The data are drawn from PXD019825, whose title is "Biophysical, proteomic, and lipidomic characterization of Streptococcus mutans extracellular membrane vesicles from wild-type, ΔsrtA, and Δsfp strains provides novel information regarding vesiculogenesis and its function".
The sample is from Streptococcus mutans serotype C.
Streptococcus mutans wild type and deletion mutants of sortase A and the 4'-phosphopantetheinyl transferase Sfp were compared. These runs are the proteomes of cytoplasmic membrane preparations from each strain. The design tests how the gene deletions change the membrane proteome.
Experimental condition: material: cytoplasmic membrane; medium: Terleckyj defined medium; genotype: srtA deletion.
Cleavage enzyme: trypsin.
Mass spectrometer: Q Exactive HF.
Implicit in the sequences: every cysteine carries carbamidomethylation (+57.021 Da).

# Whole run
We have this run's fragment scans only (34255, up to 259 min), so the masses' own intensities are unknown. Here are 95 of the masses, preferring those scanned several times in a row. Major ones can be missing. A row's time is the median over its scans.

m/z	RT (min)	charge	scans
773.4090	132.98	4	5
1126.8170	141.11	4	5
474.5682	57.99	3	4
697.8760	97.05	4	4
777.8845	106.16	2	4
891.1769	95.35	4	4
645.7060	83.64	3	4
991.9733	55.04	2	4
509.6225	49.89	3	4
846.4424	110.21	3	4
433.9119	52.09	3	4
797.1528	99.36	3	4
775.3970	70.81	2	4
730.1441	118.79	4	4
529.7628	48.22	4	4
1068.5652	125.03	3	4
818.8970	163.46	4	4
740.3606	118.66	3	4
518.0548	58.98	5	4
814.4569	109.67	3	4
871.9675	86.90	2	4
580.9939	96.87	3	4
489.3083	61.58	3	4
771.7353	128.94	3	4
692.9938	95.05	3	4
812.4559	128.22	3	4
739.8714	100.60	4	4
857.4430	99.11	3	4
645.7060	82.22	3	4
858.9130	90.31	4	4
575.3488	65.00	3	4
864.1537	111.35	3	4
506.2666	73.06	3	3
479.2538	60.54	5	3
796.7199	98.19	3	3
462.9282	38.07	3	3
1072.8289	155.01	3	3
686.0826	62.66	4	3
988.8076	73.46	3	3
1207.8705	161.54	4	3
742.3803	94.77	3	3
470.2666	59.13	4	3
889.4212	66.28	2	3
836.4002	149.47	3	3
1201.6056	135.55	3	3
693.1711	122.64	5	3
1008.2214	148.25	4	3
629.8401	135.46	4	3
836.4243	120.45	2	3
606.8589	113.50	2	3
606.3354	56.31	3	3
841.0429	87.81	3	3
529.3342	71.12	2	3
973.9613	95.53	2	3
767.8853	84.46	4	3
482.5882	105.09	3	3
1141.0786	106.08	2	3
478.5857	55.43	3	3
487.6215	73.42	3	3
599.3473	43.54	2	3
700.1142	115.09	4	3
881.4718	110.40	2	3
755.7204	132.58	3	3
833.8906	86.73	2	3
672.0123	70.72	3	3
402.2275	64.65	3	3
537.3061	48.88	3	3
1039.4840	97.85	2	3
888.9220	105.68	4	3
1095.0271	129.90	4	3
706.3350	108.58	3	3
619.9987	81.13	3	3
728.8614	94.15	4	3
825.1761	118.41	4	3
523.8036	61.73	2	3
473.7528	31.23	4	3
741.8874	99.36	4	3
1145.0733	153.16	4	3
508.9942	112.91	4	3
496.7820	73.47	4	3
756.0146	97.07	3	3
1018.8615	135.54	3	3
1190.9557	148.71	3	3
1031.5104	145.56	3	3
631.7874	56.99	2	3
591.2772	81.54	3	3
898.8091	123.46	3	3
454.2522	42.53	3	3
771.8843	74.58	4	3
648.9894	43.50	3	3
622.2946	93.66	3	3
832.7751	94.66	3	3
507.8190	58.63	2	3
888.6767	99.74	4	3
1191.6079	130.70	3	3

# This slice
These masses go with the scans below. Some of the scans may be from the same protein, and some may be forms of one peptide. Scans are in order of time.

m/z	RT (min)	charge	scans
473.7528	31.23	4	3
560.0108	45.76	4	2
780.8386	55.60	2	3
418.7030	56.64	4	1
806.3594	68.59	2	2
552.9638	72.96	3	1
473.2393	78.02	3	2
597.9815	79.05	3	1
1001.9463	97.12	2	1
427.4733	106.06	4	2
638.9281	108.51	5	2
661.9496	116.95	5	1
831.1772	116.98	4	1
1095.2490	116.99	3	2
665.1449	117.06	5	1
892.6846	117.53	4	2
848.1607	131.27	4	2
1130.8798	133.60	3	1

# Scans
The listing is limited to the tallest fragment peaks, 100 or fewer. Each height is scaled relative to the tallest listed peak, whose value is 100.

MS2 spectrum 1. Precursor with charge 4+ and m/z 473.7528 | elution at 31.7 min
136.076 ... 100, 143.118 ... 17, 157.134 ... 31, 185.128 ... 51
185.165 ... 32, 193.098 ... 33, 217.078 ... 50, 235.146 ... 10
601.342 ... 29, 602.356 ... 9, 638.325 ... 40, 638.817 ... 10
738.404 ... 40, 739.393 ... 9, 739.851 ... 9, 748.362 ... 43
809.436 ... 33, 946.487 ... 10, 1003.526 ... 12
Suggested sequence: IAVIGYGSQGHAHAQNLR - very likely
From: Ketol-acid reductoisomerase (NADP(+)) (ilvC, Q8DW43)
Peak labels: 601.34 [y5]; 738.40 [y6]; 809.44 [y7]; 1003.53 [y9]; 638.33 [y12++]; 748.36 [y14++]; 185.13 [b2]; 946.49 [b10]; 739.85 [y14-NH3++]; 157.13 [a2]; 136.08 [immonium Y]

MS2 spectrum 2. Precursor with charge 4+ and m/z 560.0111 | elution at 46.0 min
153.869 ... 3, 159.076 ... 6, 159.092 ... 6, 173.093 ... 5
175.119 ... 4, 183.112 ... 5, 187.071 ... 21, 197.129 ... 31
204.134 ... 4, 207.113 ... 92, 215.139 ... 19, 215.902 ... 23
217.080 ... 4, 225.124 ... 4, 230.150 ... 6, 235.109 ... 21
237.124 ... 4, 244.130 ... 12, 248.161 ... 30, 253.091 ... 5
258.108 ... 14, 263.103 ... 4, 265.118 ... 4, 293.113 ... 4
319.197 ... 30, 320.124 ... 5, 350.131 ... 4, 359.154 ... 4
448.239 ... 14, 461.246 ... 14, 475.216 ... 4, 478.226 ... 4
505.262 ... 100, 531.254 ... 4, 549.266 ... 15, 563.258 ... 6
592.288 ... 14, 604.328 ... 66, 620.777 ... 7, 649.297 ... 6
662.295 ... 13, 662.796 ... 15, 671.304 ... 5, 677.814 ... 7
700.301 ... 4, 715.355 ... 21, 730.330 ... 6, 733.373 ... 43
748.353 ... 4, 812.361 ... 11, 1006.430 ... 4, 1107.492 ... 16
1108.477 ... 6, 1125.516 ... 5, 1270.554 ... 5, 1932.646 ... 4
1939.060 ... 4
Suggested sequence: SFDKAKEDGFDTYEVGEATK - near certain
From: Ketol-acid reductoisomerase (NADP(+)) (ilvC, Q8DW43)
Peak labels: 248.16 [y2]; 319.20 [y3]; 448.24 [y4]; 505.26 [y5]; 604.33 [y6]; 733.37 [y7]; 235.11 [b2]; 350.13 [b3]; 478.23 [b4]; 549.27 [b5]; 1125.52 [b10]; 563.26 [b10++]; 620.78 [b11++]; 671.30 [b12++]; 230.15 [y2-H2O]; 244.13 [y5-H2O++]; 715.36 [y7-H2O]; 531.25 [b5-H2O]; 1108.48 [b10-NH3]; 662.30 [b12-H2O++]; 662.80 [b12-NH3++]; 207.11 [a2]; 159.08 [int(GE-CO)]; 173.09 [int(AT)]; 187.07 [int(GE)]; 217.08 [int(DT)]; 237.12 [int(TY-CO)]; 258.11 [int(GEA)]; 263.10 [int(FD)]; 265.12 [int(TY)]; 293.11 [int(YE)]; 320.12 [int(DGF)]; 359.15 [int(GEAT)]

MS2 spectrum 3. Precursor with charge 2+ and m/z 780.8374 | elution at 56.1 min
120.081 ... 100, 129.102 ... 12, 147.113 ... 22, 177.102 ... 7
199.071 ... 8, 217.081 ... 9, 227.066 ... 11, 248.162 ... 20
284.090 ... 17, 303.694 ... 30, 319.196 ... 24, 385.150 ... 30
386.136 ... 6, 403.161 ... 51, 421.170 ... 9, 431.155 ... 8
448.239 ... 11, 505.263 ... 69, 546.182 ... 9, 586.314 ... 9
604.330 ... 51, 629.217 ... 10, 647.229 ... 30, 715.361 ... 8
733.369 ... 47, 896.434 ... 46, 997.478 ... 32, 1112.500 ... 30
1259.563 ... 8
Against scan 2, the neutral mass is about 676.36 Da lighter. Shared peaks include that scan's y2, y3, y4, y5, y6 and y7.
Suggested sequence: EDGFDTYEVGEATK - near certain
From: Ketol-acid reductoisomerase (NADP(+)) (ilvC, Q8DW43)
Peak labels: 147.11 [y1]; 248.16 [y2]; 319.20 [y3]; 448.24 [y4]; 505.26 [y5]; 604.33 [y6]; 733.37 [y7]; 896.43 [y8]; 997.48 [y9]; 1112.50 [y10]; 1259.56 [y11]; 129.10 [y1-H2O]; 586.31 [y6-H2O]; 715.36 [y7-H2O]; 227.07 [b2-H2O]; 284.09 [b3-H2O]; 431.16 [b4-H2O]; 546.18 [b5-H2O]; 647.23 [b6-H2O]; 217.08 [a2]; 421.17 [int(GFDT)]; 120.08 [immonium F]

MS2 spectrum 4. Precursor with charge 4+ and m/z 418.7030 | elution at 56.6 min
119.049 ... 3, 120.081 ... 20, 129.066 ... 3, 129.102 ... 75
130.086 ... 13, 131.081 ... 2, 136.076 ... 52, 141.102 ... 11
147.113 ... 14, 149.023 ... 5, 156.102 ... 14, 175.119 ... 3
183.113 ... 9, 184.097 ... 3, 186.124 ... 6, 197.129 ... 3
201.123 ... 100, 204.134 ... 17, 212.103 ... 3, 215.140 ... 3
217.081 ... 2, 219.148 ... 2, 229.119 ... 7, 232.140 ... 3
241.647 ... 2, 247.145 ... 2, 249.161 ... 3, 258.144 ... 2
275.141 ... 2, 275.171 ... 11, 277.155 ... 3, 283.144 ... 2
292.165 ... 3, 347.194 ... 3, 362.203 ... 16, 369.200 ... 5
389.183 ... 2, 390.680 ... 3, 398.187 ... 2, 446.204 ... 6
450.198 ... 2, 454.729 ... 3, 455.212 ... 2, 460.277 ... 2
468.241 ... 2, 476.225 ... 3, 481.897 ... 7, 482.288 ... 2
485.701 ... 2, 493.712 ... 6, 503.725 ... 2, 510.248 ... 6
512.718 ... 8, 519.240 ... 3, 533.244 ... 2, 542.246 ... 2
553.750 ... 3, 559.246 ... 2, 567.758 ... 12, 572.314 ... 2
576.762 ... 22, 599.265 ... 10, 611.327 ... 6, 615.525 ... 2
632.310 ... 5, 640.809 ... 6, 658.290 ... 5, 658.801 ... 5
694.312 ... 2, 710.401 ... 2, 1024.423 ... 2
Suggested sequence: not identified

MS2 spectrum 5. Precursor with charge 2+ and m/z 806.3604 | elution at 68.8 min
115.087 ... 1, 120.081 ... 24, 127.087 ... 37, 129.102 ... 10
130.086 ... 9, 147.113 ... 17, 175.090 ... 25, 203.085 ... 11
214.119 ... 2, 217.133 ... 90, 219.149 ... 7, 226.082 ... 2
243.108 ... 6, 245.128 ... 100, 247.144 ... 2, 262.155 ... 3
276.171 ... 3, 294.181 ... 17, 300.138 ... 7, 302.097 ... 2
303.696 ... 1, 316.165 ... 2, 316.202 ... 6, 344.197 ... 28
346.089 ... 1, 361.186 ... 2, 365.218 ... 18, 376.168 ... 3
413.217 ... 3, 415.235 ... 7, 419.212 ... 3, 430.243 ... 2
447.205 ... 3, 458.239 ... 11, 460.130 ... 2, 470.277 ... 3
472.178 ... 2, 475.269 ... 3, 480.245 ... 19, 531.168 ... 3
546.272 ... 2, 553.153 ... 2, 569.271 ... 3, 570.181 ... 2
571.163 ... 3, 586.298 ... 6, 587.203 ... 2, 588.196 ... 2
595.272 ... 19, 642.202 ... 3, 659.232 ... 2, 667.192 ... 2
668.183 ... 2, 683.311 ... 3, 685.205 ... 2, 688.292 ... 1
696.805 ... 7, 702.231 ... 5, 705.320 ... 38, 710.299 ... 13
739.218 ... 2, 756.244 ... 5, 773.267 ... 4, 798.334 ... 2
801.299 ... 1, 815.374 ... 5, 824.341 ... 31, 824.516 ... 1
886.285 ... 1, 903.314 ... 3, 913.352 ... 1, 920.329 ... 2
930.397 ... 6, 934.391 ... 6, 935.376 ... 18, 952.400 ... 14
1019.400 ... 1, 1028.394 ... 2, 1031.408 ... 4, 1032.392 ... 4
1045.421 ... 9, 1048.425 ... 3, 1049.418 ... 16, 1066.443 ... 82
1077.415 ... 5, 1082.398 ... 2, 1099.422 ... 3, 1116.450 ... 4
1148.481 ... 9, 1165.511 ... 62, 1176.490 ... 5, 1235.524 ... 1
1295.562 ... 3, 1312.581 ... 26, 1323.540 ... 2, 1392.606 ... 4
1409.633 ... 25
Suggested sequence: AMPFVNQNDDDAFK - near certain
From: Ketol-acid reductoisomerase (NADP(+)) (ilvC, Q8DW43)
Peak labels: 147.11 [y1]; 294.18 [y2]; 365.22 [y3]; 480.25 [y4]; 595.27 [y5]; 710.30 [y6]; 824.34 [y7]; 952.40 [y8]; 1066.44 [y9]; 1165.51 [y10]; 1312.58 [y11]; 1409.63 [y12]; 705.32 [y12++]; 203.09 [b2]; 300.14 [b3]; 447.21 [b4]; 546.27 [b5]; 129.10 [y1-H2O]; 130.09 [y1-NH3]; 276.17 [y2-H2O]; 934.39 [y8-H2O]; 935.38 [y8-NH3]; 1048.43 [y9-H2O]; 1049.42 [y9-NH3]; 1148.48 [y10-NH3]; 1295.56 [y11-NH3]; 1392.61 [y12-NH3]; 696.81 [y12-NH3++]; 175.09 [a2]; 419.21 [a4]; 214.12 [int(VN)]; 217.13 [int(PF-CO)]; 219.15 [int(FV-CO)]; 243.11 [int(NQ)]; 245.13 [int(PF)]; 247.14 [int(FV)]; 302.10 [int(DDA)]; 344.20 [int(PFV)]; 346.09 [int(DDD)]; 361.19 [int(FVN)]; 376.17 [int(MPF)]; 458.24 [int(PFVN)]; 460.13 [int(NDDD)]; 472.18 [int(NQND)]; 586.30 [int(PFVNQ)]; 120.08 [immonium F]

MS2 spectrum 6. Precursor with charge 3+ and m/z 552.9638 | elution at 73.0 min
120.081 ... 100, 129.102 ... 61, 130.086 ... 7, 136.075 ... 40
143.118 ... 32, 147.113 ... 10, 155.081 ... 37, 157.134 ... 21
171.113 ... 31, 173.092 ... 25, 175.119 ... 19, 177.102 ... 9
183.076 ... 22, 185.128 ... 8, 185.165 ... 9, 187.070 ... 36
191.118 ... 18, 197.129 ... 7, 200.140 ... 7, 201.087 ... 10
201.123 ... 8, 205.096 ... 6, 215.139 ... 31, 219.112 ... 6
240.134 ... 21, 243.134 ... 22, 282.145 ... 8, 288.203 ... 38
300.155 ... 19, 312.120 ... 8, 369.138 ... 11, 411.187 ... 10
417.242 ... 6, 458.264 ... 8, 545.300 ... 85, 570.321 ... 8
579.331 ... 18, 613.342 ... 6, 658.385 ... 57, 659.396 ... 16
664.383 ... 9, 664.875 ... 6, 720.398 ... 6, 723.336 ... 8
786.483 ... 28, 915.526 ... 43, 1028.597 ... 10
Suggested sequence: EAEGLEIEKIGAELR - near certain
From: Ketol-acid reductoisomerase (NADP(+)) (ilvC, Q8DW43)
Peak labels: 175.12 [y1]; 288.20 [y2]; 417.24 [y3]; 545.30 [y5]; 658.39 [y6]; 786.48 [y7]; 915.53 [y8]; 458.26 [y8++]; 1028.60 [y9]; 579.33 [y10++]; 664.38 [y12++]; 201.09 [b2]; 570.32 [y10-H2O++]; 720.40 [y13-NH3++]; 183.08 [b2-H2O]; 312.12 [b3-H2O]; 369.14 [b4-H2O]; 173.09 [a2]; 143.12 [int(GL-CO)]; 171.11 [int(GL)]; 187.07 [int(EG)]; 215.14 [int(LE-CO)]; 243.13 [int(LE)]; 282.15 [int(EGL-H2O)]; 300.16 [int(EGL)]

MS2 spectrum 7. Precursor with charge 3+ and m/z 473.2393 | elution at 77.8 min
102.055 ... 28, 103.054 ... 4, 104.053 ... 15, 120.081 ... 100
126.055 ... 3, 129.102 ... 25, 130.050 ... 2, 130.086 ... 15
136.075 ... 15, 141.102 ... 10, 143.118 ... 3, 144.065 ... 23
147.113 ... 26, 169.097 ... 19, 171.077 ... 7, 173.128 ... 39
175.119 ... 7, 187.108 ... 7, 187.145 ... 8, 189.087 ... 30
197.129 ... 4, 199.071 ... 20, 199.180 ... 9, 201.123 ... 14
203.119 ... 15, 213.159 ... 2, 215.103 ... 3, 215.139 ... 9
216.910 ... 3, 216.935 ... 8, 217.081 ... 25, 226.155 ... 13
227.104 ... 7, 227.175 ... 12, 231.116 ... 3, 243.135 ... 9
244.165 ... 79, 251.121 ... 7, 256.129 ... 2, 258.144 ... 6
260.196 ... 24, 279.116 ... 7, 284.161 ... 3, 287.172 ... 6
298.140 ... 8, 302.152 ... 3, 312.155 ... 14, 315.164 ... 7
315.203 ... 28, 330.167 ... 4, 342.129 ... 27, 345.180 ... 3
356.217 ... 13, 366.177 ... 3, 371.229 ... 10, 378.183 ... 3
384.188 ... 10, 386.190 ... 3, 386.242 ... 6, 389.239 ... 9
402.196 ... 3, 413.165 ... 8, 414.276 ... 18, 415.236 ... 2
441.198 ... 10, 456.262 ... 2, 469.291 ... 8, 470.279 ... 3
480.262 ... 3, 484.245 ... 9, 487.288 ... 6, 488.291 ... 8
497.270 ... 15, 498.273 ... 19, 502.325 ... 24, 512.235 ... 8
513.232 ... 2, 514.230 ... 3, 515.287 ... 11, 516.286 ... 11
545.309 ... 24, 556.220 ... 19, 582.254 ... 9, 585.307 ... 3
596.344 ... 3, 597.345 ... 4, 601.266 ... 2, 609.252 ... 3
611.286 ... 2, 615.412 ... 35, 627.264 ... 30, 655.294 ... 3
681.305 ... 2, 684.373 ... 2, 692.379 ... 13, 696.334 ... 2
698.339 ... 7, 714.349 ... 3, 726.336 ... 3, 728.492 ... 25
Suggested sequence: APEDVDVFMVAPK - near certain
From: Ketol-acid reductoisomerase (NADP(+)) (ilvC, Q8DW43)
Peak labels: 147.11 [y1]; 244.17 [y2]; 315.20 [y3]; 414.28 [y4]; 545.31 [y5]; 692.38 [y6]; 169.10 [b2]; 298.14 [b3]; 413.17 [b4]; 512.24 [b5]; 627.26 [b6]; 726.34 [b7]; 129.10 [y1-H2O]; 130.09 [y1-NH3]; 226.16 [y2-H2O]; 609.25 [b6-H2O]; 141.10 [a2]; 698.34 [a7]; 302.15 [int(MVA)]; 342.13 [int(PED)]; 378.18 [int(VFM)]; 441.20 [int(PEDV)]; 655.29 [int(PEDVDV)]; 102.06 [immonium E]; 104.05 [immonium M]; 120.08 [immonium F]

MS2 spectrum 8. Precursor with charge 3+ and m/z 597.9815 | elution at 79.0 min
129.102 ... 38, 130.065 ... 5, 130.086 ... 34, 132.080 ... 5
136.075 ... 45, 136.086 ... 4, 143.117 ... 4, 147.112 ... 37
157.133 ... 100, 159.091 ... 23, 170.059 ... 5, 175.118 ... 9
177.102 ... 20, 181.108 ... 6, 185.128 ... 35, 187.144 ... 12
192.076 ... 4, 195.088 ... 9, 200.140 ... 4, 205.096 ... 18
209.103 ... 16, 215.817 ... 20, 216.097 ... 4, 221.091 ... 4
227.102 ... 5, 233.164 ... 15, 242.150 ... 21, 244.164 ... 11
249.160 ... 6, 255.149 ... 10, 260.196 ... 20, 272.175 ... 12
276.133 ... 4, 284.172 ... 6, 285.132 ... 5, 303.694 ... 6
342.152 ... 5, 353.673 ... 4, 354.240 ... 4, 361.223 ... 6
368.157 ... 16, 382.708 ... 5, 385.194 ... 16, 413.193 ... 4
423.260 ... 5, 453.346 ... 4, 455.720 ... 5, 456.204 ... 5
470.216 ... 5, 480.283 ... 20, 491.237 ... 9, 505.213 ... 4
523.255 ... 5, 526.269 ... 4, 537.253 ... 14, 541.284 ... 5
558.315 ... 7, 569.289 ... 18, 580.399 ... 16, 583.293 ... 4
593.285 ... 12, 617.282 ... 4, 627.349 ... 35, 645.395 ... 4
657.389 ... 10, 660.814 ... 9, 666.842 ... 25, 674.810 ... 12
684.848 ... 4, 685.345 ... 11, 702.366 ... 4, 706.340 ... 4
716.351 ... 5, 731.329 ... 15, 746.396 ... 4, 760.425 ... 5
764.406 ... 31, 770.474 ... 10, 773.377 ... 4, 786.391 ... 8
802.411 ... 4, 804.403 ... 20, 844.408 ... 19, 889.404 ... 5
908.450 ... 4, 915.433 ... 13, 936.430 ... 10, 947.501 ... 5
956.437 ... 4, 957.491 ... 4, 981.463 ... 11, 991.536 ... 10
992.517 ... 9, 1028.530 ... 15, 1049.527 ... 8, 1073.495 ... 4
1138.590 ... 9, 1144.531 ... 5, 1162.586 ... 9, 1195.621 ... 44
Suggested sequence: ALGFAHGFNIHFGYIK - near certain
From: Ketol-acid reductoisomerase (NADP(+)) (ilvC, Q8DW43)
Peak labels: 147.11 [y1]; 260.20 [y2]; 423.26 [y3]; 480.28 [y4]; 627.35 [y5]; 764.41 [y6]; 382.71 [y6++]; 991.54 [y8]; 1138.59 [y9]; 1195.62 [y10]; 666.84 [y11++]; 702.37 [y12++]; 804.40 [y14++]; 185.13 [b2]; 242.15 [b3]; 915.43 [b9]; 1028.53 [b10]; 583.29 [b11++]; 685.35 [b13++]; 129.10 [y1-H2O]; 130.09 [y1-NH3]; 157.13 [a2]; 177.10 [int(GF-CO)]; 181.11 [int(AH-CO)]; 195.09 [int(HG)]; 205.10 [int(GF)]; 209.10 [int(AH)]; 221.09 [int(GY)]; 276.13 [int(GFA)]; 285.13 [int(HF)]; 342.15 [int(HGF)]; 368.16 [int(FGY)]; 413.19 [int(GFAH)]; 136.08 [immonium Y]

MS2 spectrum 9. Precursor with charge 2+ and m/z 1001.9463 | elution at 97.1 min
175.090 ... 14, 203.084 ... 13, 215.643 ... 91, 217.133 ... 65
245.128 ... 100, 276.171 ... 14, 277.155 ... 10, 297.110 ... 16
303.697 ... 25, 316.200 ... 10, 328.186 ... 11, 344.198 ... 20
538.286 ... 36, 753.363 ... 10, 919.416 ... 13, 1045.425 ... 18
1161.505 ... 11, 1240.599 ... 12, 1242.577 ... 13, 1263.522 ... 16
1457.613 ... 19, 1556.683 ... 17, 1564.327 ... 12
Relative to scan 5, this peptide measures about 391.17 Da heavier. Recurring here: scan 5's b2. Moved by the same mass: that scan's y1 to 538.29 (y4 here), y9 to 1457.61 (y12 here), y10 to 1556.68 (y13 here).
Suggested sequence: AMPFVNQNDDDAFKIYN(deam) - very likely
From: Ketol-acid reductoisomerase (NADP(+)) (ilvC, Q8DW43)
Peak labels: 297.11 [y2]; 538.29 [y4]; 1457.61 [y12]; 1556.68 [y13]; 203.08 [b2]; 175.09 [a2]; 344.20 [int(PFV)]

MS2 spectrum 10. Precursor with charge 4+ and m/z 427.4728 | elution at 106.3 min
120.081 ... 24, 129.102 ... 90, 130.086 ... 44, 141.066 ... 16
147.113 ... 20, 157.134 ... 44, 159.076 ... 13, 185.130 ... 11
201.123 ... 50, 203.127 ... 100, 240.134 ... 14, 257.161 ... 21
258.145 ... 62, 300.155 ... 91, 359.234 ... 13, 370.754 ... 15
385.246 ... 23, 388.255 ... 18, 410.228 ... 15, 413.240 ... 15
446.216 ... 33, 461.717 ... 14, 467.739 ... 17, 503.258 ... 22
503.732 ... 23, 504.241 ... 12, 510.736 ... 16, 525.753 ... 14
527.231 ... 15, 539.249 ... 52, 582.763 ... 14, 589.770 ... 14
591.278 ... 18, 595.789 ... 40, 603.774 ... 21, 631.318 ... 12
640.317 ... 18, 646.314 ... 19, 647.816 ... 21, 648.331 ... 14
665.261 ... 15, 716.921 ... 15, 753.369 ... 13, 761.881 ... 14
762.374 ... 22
Suggested sequence: LADIIMVLAPDEIQK with a calcium ion in place of two protons (+37.947 Da) (unlocalised) - very likely
From: Ketol-acid reductoisomerase (NADP(+)) (ilvC, Q8DW43)
Peak labels: 147.11 [y1]; 388.26 [y3]; 525.75 [y9++]; 591.28 [y10++]; 647.82 [y11++]; 761.88 [y13++]; 185.13 [b2]; 300.16 [b3]; 413.24 [b4]; 129.10 [y1-H2O]; 130.09 [y1-NH3]; 257.16 [y2-H2O]; 258.15 [y2-NH3]; 582.76 [y10-NH3++]; 753.37 [y13-NH3++]; 157.13 [a2]; 385.25 [a4]

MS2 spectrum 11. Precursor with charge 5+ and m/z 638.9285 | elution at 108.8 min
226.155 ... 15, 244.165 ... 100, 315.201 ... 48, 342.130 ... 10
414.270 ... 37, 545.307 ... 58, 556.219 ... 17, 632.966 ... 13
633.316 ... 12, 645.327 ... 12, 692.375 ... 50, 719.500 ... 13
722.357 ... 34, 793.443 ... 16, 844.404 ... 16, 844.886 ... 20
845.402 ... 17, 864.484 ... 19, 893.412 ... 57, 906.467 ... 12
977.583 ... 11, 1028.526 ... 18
Compared with scan 7, this peptide measures about 1772.91 Da heavier. Recurring here: that scan's y2, y3, y4, y5 and y6.
Suggested sequence: ALGFAHGFNIHFGYIKAPEDVDVFMVAPK - very likely
From: Ketol-acid reductoisomerase (NADP(+)) (ilvC, Q8DW43)
Peak labels: 244.17 [y2]; 315.20 [y3]; 414.27 [y4]; 545.31 [y5]; 692.38 [y6]; 906.47 [y8]; 1028.53 [b10]; 226.16 [y2-H2O]; 342.13 [int(PED)]; 556.22 [int(PEDVD)]

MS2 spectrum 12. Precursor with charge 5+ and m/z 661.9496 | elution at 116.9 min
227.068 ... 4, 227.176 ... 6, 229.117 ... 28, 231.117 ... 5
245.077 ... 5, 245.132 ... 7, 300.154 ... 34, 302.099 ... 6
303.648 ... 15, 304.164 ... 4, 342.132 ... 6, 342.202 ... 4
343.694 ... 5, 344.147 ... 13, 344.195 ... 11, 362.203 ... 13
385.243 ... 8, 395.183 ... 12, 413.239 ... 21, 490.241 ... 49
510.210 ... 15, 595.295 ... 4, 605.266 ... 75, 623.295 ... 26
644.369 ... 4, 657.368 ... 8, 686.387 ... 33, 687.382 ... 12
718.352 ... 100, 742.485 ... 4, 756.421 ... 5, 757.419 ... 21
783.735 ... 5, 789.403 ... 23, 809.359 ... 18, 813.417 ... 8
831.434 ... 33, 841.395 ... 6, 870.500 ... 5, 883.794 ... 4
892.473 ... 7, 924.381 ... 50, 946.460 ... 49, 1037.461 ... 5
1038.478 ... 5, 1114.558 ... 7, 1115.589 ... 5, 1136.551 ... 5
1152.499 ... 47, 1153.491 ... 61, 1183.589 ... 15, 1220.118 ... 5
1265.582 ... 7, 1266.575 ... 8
Suggested sequence: LADIIMVLAPDEIQKDIYKDEIAPNLSAGK and a sodium ion in place of a proton (+21.982 Da), position not fixed by the fragments - toss-up
From: Ketol-acid reductoisomerase (NADP(+)) (ilvC, Q8DW43), if the peptide is right
Peak labels: 362.20 [y4]; 686.39 [y7]; 343.69 [y7++]; 757.42 [y8]; 870.50 [y9]; 1114.56 [y11]; 892.47 [y16++]; 1183.59 [y21++]; 789.40 [y21+++]; 883.79 [y24+++]; 300.15 [b3]; 413.24 [b4]; 657.37 [b6]; 756.42 [b7]; 344.20 [y4-H2O]; 385.24 [a4]; 342.20 [int(DII)]

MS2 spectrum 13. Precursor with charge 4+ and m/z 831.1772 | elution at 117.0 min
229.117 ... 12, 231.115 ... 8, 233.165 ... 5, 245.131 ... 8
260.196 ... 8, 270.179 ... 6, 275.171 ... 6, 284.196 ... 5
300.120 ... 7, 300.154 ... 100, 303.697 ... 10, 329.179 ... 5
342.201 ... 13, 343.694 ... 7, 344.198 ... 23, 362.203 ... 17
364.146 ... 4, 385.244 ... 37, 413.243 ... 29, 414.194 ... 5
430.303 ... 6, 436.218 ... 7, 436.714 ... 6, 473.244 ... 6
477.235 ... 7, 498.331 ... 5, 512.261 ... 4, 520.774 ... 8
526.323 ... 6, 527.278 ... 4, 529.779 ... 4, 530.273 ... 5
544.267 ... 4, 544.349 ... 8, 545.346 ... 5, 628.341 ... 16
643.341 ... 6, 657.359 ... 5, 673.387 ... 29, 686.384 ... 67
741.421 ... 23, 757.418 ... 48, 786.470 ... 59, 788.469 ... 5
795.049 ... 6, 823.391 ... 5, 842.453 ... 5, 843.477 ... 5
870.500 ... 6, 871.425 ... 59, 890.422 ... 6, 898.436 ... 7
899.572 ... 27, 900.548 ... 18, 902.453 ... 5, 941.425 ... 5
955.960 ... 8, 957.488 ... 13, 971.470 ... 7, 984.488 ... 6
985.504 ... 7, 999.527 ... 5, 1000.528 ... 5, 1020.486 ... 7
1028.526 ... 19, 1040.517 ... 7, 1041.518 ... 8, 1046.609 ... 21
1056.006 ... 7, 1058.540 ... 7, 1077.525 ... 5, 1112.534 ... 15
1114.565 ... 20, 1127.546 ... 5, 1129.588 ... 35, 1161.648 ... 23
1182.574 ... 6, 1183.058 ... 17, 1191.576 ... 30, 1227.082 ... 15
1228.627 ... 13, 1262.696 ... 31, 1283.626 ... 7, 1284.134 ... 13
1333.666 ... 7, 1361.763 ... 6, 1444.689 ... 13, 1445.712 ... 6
Suggested sequence: LADIIMVLAPDEIQKDIYKDEIAPNLSAGK plus a calcium ion in place of two protons (+37.947 Da), site not determined - very likely
From: Ketol-acid reductoisomerase (NADP(+)) (ilvC, Q8DW43)
Peak labels: 275.17 [y3]; 362.20 [y4]; 686.38 [y7]; 343.69 [y7++]; 757.42 [y8]; 870.50 [y9]; 1114.57 [y11]; 1191.58 [y21++]; 1227.08 [y22++]; 1283.63 [y23++]; 300.15 [b3]; 413.24 [b4]; 526.32 [b5]; 657.36 [b6]; 902.45 [b16++]; 1040.52 [b18++]; 1182.57 [y21-H2O++]; 1183.06 [y21-NH3++]; 385.24 [a4]; 284.20 [int(VLA)]; 329.18 [int(LSAG)]; 342.20 [int(DII)]; 344.20 [int(IMV)]; 473.24 [int(DIIM)]; 1284.13 [y23++ iso1]

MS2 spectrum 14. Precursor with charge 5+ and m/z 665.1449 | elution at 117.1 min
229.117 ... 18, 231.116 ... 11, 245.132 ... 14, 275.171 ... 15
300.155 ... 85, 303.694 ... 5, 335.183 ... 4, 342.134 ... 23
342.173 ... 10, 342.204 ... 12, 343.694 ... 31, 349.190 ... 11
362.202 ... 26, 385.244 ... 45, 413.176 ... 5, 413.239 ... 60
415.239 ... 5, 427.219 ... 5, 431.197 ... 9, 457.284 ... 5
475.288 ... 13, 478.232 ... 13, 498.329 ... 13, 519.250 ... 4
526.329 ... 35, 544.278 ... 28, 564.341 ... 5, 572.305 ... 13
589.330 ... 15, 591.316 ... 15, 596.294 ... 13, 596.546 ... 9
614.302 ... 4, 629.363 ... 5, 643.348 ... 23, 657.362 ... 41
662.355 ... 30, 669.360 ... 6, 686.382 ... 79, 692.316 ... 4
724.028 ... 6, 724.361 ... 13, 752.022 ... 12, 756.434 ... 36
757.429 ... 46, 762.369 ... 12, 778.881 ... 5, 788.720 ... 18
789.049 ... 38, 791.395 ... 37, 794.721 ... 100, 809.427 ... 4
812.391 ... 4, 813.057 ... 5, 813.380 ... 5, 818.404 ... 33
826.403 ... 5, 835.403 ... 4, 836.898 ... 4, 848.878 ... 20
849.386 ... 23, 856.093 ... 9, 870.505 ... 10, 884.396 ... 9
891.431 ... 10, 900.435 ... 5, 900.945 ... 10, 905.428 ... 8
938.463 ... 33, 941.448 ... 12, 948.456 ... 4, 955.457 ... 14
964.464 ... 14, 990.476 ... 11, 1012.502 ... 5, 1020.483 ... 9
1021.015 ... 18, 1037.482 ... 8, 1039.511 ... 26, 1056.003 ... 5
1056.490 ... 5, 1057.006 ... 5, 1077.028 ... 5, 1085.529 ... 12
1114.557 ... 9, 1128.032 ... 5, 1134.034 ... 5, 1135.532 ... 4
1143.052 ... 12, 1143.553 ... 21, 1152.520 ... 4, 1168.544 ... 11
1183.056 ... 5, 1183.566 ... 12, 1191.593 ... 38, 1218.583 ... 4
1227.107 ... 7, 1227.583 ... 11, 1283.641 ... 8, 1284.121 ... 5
Same neutral mass as scan 13, at another charge and at about the same time. A modification may sit on another residue here, which would move the fragments between the two sites. Shared peaks include that scan's y3, y4, y7, y7++, y8, y9, y22++ and y23++.
Suggested sequence: LADIIMVLAPDEIQKDIYKDEIAPNLSAGK with a calcium ion in place of two protons (+37.947 Da); the site is not settled - very likely
From: Ketol-acid reductoisomerase (NADP(+)) (ilvC, Q8DW43)
Peak labels: 275.17 [y3]; 362.20 [y4]; 475.29 [y5]; 589.33 [y6]; 686.38 [y7]; 343.69 [y7++]; 757.43 [y8]; 870.51 [y9]; 1037.48 [y10]; 519.25 [y10++]; 1152.52 [y11]; 778.88 [y14++]; 900.44 [y16++]; 964.46 [y17++]; 1021.02 [y18++]; 1085.53 [y19++]; 724.03 [y19+++]; 1143.05 [y20++]; 762.37 [y20+++]; 794.72 [y21+++]; 1227.11 [y22++]; 818.40 [y22+++]; 1283.64 [y23++]; 856.09 [y23+++]; 300.16 [b3]; 413.24 [b4]; 526.33 [b5]; 657.36 [b6]; 756.43 [b7]; 572.31 [y6-NH3]; 669.36 [y7-NH3]; 335.18 [y7-NH3++]; 891.43 [y16-H2O++]; 1012.50 [y18-NH3++]; 1077.03 [y19-NH3++]; 1134.03 [y20-H2O++]; 1183.06 [y21-NH3++]; 1218.58 [y22-NH3++]; 385.24 [a4]; 498.33 [a5]; 229.12 [int(DI)]; 231.12 [int(MV)]; 245.13 [int(IM)]; 342.20 [int(DII)]; 415.24 [int(MVLA)]; 457.28 [int(IIMV)]; 724.36 [y19+++ iso1]; 900.95 [y16++ iso1]; 1143.55 [y20++ iso1]; 1183.57 [y21-NH3++ iso1]

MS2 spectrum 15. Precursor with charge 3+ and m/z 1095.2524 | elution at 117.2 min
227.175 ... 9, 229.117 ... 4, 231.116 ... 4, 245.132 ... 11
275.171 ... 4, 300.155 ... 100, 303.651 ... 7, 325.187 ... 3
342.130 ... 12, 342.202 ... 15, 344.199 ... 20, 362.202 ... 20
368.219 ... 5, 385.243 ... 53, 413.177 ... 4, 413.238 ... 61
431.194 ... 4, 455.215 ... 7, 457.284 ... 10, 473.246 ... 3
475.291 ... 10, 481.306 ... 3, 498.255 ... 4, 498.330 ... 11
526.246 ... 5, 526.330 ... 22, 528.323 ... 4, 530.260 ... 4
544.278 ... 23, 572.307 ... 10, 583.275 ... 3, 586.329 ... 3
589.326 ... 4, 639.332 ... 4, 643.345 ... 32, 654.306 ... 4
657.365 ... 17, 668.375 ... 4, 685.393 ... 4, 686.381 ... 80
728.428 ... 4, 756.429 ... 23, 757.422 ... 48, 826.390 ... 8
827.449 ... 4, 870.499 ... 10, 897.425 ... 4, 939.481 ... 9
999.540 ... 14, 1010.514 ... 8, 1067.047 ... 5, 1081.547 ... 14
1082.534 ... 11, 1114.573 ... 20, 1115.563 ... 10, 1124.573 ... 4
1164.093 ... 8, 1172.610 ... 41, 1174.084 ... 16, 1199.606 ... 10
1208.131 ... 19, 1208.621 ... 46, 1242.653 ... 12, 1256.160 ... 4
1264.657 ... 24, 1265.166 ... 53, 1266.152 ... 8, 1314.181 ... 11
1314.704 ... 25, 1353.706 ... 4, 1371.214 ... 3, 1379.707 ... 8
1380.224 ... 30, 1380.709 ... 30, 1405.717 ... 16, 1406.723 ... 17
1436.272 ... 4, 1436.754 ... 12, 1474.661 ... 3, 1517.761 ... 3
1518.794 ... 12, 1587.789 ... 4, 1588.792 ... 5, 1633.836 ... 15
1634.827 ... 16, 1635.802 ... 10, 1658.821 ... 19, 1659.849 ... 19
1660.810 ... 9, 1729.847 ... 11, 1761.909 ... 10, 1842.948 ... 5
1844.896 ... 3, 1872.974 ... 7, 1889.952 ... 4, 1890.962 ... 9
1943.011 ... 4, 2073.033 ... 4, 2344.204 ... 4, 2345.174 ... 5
Relative to scan 13, the neutral mass is about 37.94 Da lighter. The peaks in common include that scan's b5, b6, y3, y4, y7, y8, y9 and y11. Shifted by that mass, divided by the ion's charge: scan 13's y21++ to 1172.61, y22++ to 1208.13, y23++ to 1264.66.
Suggested sequence: LADIIMVLAPDEIQKDIYKDEIAPNLSAGK - near certain
From: Ketol-acid reductoisomerase (NADP(+)) (ilvC, Q8DW43)
Peak labels: 275.17 [y3]; 362.20 [y4]; 475.29 [y5]; 589.33 [y6]; 686.38 [y7]; 757.42 [y8]; 870.50 [y9]; 999.54 [y10]; 1114.57 [y11]; 1242.65 [y12]; 1405.72 [y13]; 1518.79 [y14]; 1633.84 [y15]; 1761.91 [y16]; 2344.20 [y21]; 1172.61 [y21++]; 1208.13 [y22++]; 1264.66 [y23++]; 1314.18 [y24++]; 1379.71 [y25++]; 1436.27 [y26++]; 300.16 [b3]; 413.24 [b4]; 526.33 [b5]; 657.37 [b6]; 756.43 [b7]; 344.20 [y4-H2O]; 457.28 [y5-H2O]; 572.31 [y6-NH3]; 668.38 [y7-H2O]; 1872.97 [y17-NH3]; 1115.56 [y20-NH3++]; 1164.09 [y21-NH3++]; 1199.61 [y22-NH3++]; 1256.16 [y23-NH3++]; 1371.21 [y25-NH3++]; 385.24 [a4]; 498.33 [a5]; 227.18 [int(II)]; 229.12 [int(DI)]; 231.12 [int(MV)]; 245.13 [int(IM)]; 325.19 [int(PNL)]; 342.13 [int(PDE)]; 342.20 [int(DII)]; 455.22 [int(PDEI)]; 583.28 [int(PDEIQ)]; 1265.17 [y23++ iso1]; 1406.72 [y13 iso1]; 1634.83 [y15 iso1]

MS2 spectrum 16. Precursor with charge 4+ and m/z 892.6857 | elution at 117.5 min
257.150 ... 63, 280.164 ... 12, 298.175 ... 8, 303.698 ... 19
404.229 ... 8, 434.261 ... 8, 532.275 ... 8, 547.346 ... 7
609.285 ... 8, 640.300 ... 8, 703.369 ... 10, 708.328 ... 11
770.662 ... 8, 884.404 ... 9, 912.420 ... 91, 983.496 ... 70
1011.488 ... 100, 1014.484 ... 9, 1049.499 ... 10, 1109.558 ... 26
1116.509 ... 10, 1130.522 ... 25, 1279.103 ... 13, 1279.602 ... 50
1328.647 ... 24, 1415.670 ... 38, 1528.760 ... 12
Suggested sequence: RTYTEGFGVPSLYAVYQNPTGNAENIALDWAK with a sodium ion in place of a proton (+21.982 Da); the site is not settled - toss-up
From: Ketol-acid reductoisomerase (NADP(+)) (ilvC, Q8DW43), if the peptide is right
Peak labels: 404.23 [y3]; 703.37 [y6]; 1130.52 [y20++]; 1279.10 [y23++]; 1328.65 [y24++]; 708.33 [b6]; 912.42 [b8]; 1011.49 [b9]; 280.16 [int(PSL-H2O)]; 298.18 [int(PSL)]; 532.28 [int(PSLYA)]

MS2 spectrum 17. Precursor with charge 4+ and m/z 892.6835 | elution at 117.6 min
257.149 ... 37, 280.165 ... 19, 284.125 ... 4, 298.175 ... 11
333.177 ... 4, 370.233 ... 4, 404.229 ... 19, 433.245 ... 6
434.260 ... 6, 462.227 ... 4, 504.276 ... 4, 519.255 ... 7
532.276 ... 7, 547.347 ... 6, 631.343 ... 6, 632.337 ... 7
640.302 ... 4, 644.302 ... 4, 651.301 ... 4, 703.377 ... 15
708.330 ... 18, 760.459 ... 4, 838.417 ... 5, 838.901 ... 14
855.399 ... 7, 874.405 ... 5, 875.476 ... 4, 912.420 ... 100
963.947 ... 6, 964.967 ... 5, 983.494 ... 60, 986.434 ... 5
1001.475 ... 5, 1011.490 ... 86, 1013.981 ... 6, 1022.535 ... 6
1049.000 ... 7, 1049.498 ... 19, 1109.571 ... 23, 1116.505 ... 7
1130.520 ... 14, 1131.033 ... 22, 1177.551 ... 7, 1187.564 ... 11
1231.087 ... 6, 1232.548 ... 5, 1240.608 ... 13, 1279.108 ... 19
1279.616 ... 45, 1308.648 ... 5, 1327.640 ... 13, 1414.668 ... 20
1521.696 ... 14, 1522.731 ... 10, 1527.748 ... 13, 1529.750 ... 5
Suggested sequence: RTYTEGFGVPSLYAVYQNPTGNAENIALDWAK and a sodium ion in place of a proton (+21.982 Da), position not fixed by the fragments - toss-up
From: Ketol-acid reductoisomerase (NADP(+)) (ilvC, Q8DW43), if the peptide is right
Peak labels: 404.23 [y3]; 519.26 [y4]; 632.34 [y5]; 703.38 [y6]; 963.95 [y17++]; 1049.00 [y19++]; 1130.52 [y20++]; 1279.11 [y23++]; 651.30 [b5]; 708.33 [b6]; 855.40 [b7]; 912.42 [b8]; 1011.49 [b9]; 1308.65 [b12]; 1177.55 [b11-H2O]; 983.49 [a9]; 280.17 [int(PSL-H2O)]; 298.18 [int(PSL)]; 532.28 [int(PSLYA)]; 631.34 [int(PSLYAV)]; 1279.62 [y23++ iso1]

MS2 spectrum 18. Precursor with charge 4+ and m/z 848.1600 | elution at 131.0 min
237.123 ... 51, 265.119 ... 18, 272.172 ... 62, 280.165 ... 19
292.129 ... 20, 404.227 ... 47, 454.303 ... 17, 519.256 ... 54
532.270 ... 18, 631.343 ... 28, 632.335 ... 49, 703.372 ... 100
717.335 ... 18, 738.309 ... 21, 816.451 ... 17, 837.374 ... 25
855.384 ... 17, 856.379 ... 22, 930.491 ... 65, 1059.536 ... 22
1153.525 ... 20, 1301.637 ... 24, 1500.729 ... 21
Suggested sequence: TYTEGFGVPSLYAVYQNPTGNAENIALDWAK - very likely
From: Ketol-acid reductoisomerase (NADP(+)) (ilvC, Q8DW43)
Peak labels: 404.23 [y3]; 519.26 [y4]; 632.34 [y5]; 703.37 [y6]; 816.45 [y7]; 930.49 [y8]; 1059.54 [y9]; 1301.64 [y12]; 265.12 [b2]; 855.38 [b8]; 738.31 [b7-H2O]; 837.37 [b8-H2O]; 237.12 [a2]; 292.13 [int(YQ)]; 532.27 [int(PSLYA)]; 631.34 [int(PSLYAV)]

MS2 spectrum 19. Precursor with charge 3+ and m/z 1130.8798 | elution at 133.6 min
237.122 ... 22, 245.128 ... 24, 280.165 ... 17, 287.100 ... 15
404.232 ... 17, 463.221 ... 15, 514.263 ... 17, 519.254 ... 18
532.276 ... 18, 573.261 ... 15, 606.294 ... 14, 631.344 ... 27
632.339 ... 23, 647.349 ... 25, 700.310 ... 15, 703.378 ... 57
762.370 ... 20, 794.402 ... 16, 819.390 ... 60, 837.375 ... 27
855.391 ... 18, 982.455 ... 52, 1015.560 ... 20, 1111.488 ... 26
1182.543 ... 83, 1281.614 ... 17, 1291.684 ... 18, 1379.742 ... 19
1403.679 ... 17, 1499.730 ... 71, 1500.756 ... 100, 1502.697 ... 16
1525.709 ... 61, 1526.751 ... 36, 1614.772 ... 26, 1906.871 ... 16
Suggested sequence: TYTEGFGVPSLYAVYQNPTGN(deam)AENIALDWAK - toss-up; else TYTEGFGVPSLYAVYQNPTGNAEN(deam)IALDWAK - long shot; else TYTEGFGVPSLYAVYQN(deam)PTGNAENIALDWAK - long shot
The fragments leave the site open.
From: Ketol-acid reductoisomerase (NADP(+)) (ilvC, Q8DW43)
Peak labels under the best match: 404.23 [y3]; 519.25 [y4]; 632.34 [y5]; 703.38 [y6]; 1403.68 [y13]; 1500.76 [y14]; 1614.77 [y15]; 855.39 [b8]; 837.38 [b8-H2O]; 237.12 [a2]; 532.28 [int(PSLYA)]; 631.34 [int(PSLYAV)]

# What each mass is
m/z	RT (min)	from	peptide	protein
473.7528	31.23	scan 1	IAVIGYGSQGHAHAQNLR	ilvC
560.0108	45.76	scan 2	SFDKAKEDGFDTYEVGEATK	ilvC
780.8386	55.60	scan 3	EDGFDTYEVGEATK	ilvC
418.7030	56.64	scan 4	unlabelled	-
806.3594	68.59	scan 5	AMPFVNQNDDDAFK	ilvC
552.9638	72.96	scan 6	EAEGLEIEKIGAELR	ilvC
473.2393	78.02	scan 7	APEDVDVFMVAPK	ilvC
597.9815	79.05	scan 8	ALGFAHGFNIHFGYIK	ilvC
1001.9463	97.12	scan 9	AMPFVNQNDDDAFKIYN(deam)	ilvC
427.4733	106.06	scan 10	LADIIMVLAPDEIQK, carrying a calcium ion in place of two protons (+37.947 Da) at an undetermined site	ilvC
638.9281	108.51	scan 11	ALGFAHGFNIHFGYIKAPEDVDVFMVAPK	ilvC
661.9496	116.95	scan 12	LADIIMVLAPDEIQKDIYKDEIAPNLSAGK with a sodium ion in place of a proton (+21.982 Da); the site is not settled (only a guess)	ilvC, if the peptide is right
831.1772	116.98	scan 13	LADIIMVLAPDEIQKDIYKDEIAPNLSAGK with a calcium ion in place of two protons (+37.947 Da) (unlocalised)	ilvC
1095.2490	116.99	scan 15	LADIIMVLAPDEIQKDIYKDEIAPNLSAGK	ilvC
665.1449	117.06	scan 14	LADIIMVLAPDEIQKDIYKDEIAPNLSAGK + a calcium ion in place of two protons (+37.947 Da) (site open)	ilvC
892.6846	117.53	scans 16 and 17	RTYTEGFGVPSLYAVYQNPTGNAENIALDWAK, carrying a sodium ion in place of a proton (+21.982 Da) at an undetermined site (only a guess)	ilvC, if the peptide is right
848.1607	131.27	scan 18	TYTEGFGVPSLYAVYQNPTGNAENIALDWAK	ilvC
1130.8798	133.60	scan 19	TYTEGFGVPSLYAVYQNPTGN(deam)AENIALDWAK (site uncertain)	ilvC

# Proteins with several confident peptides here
- Scans 1, 2, 3, 5, 6, 7, 8, 9, 10, 11, 13, 14, 15, 18 and 19: 12 peptides of Ketol-acid reductoisomerase (NADP(+)) (ilvC, Q8DW43). These scans cover residues 21-38, 53-131, 140-170, 308-322 and 324-340 of its 340 residues. Scans 12, 16 and 17 may belong here too.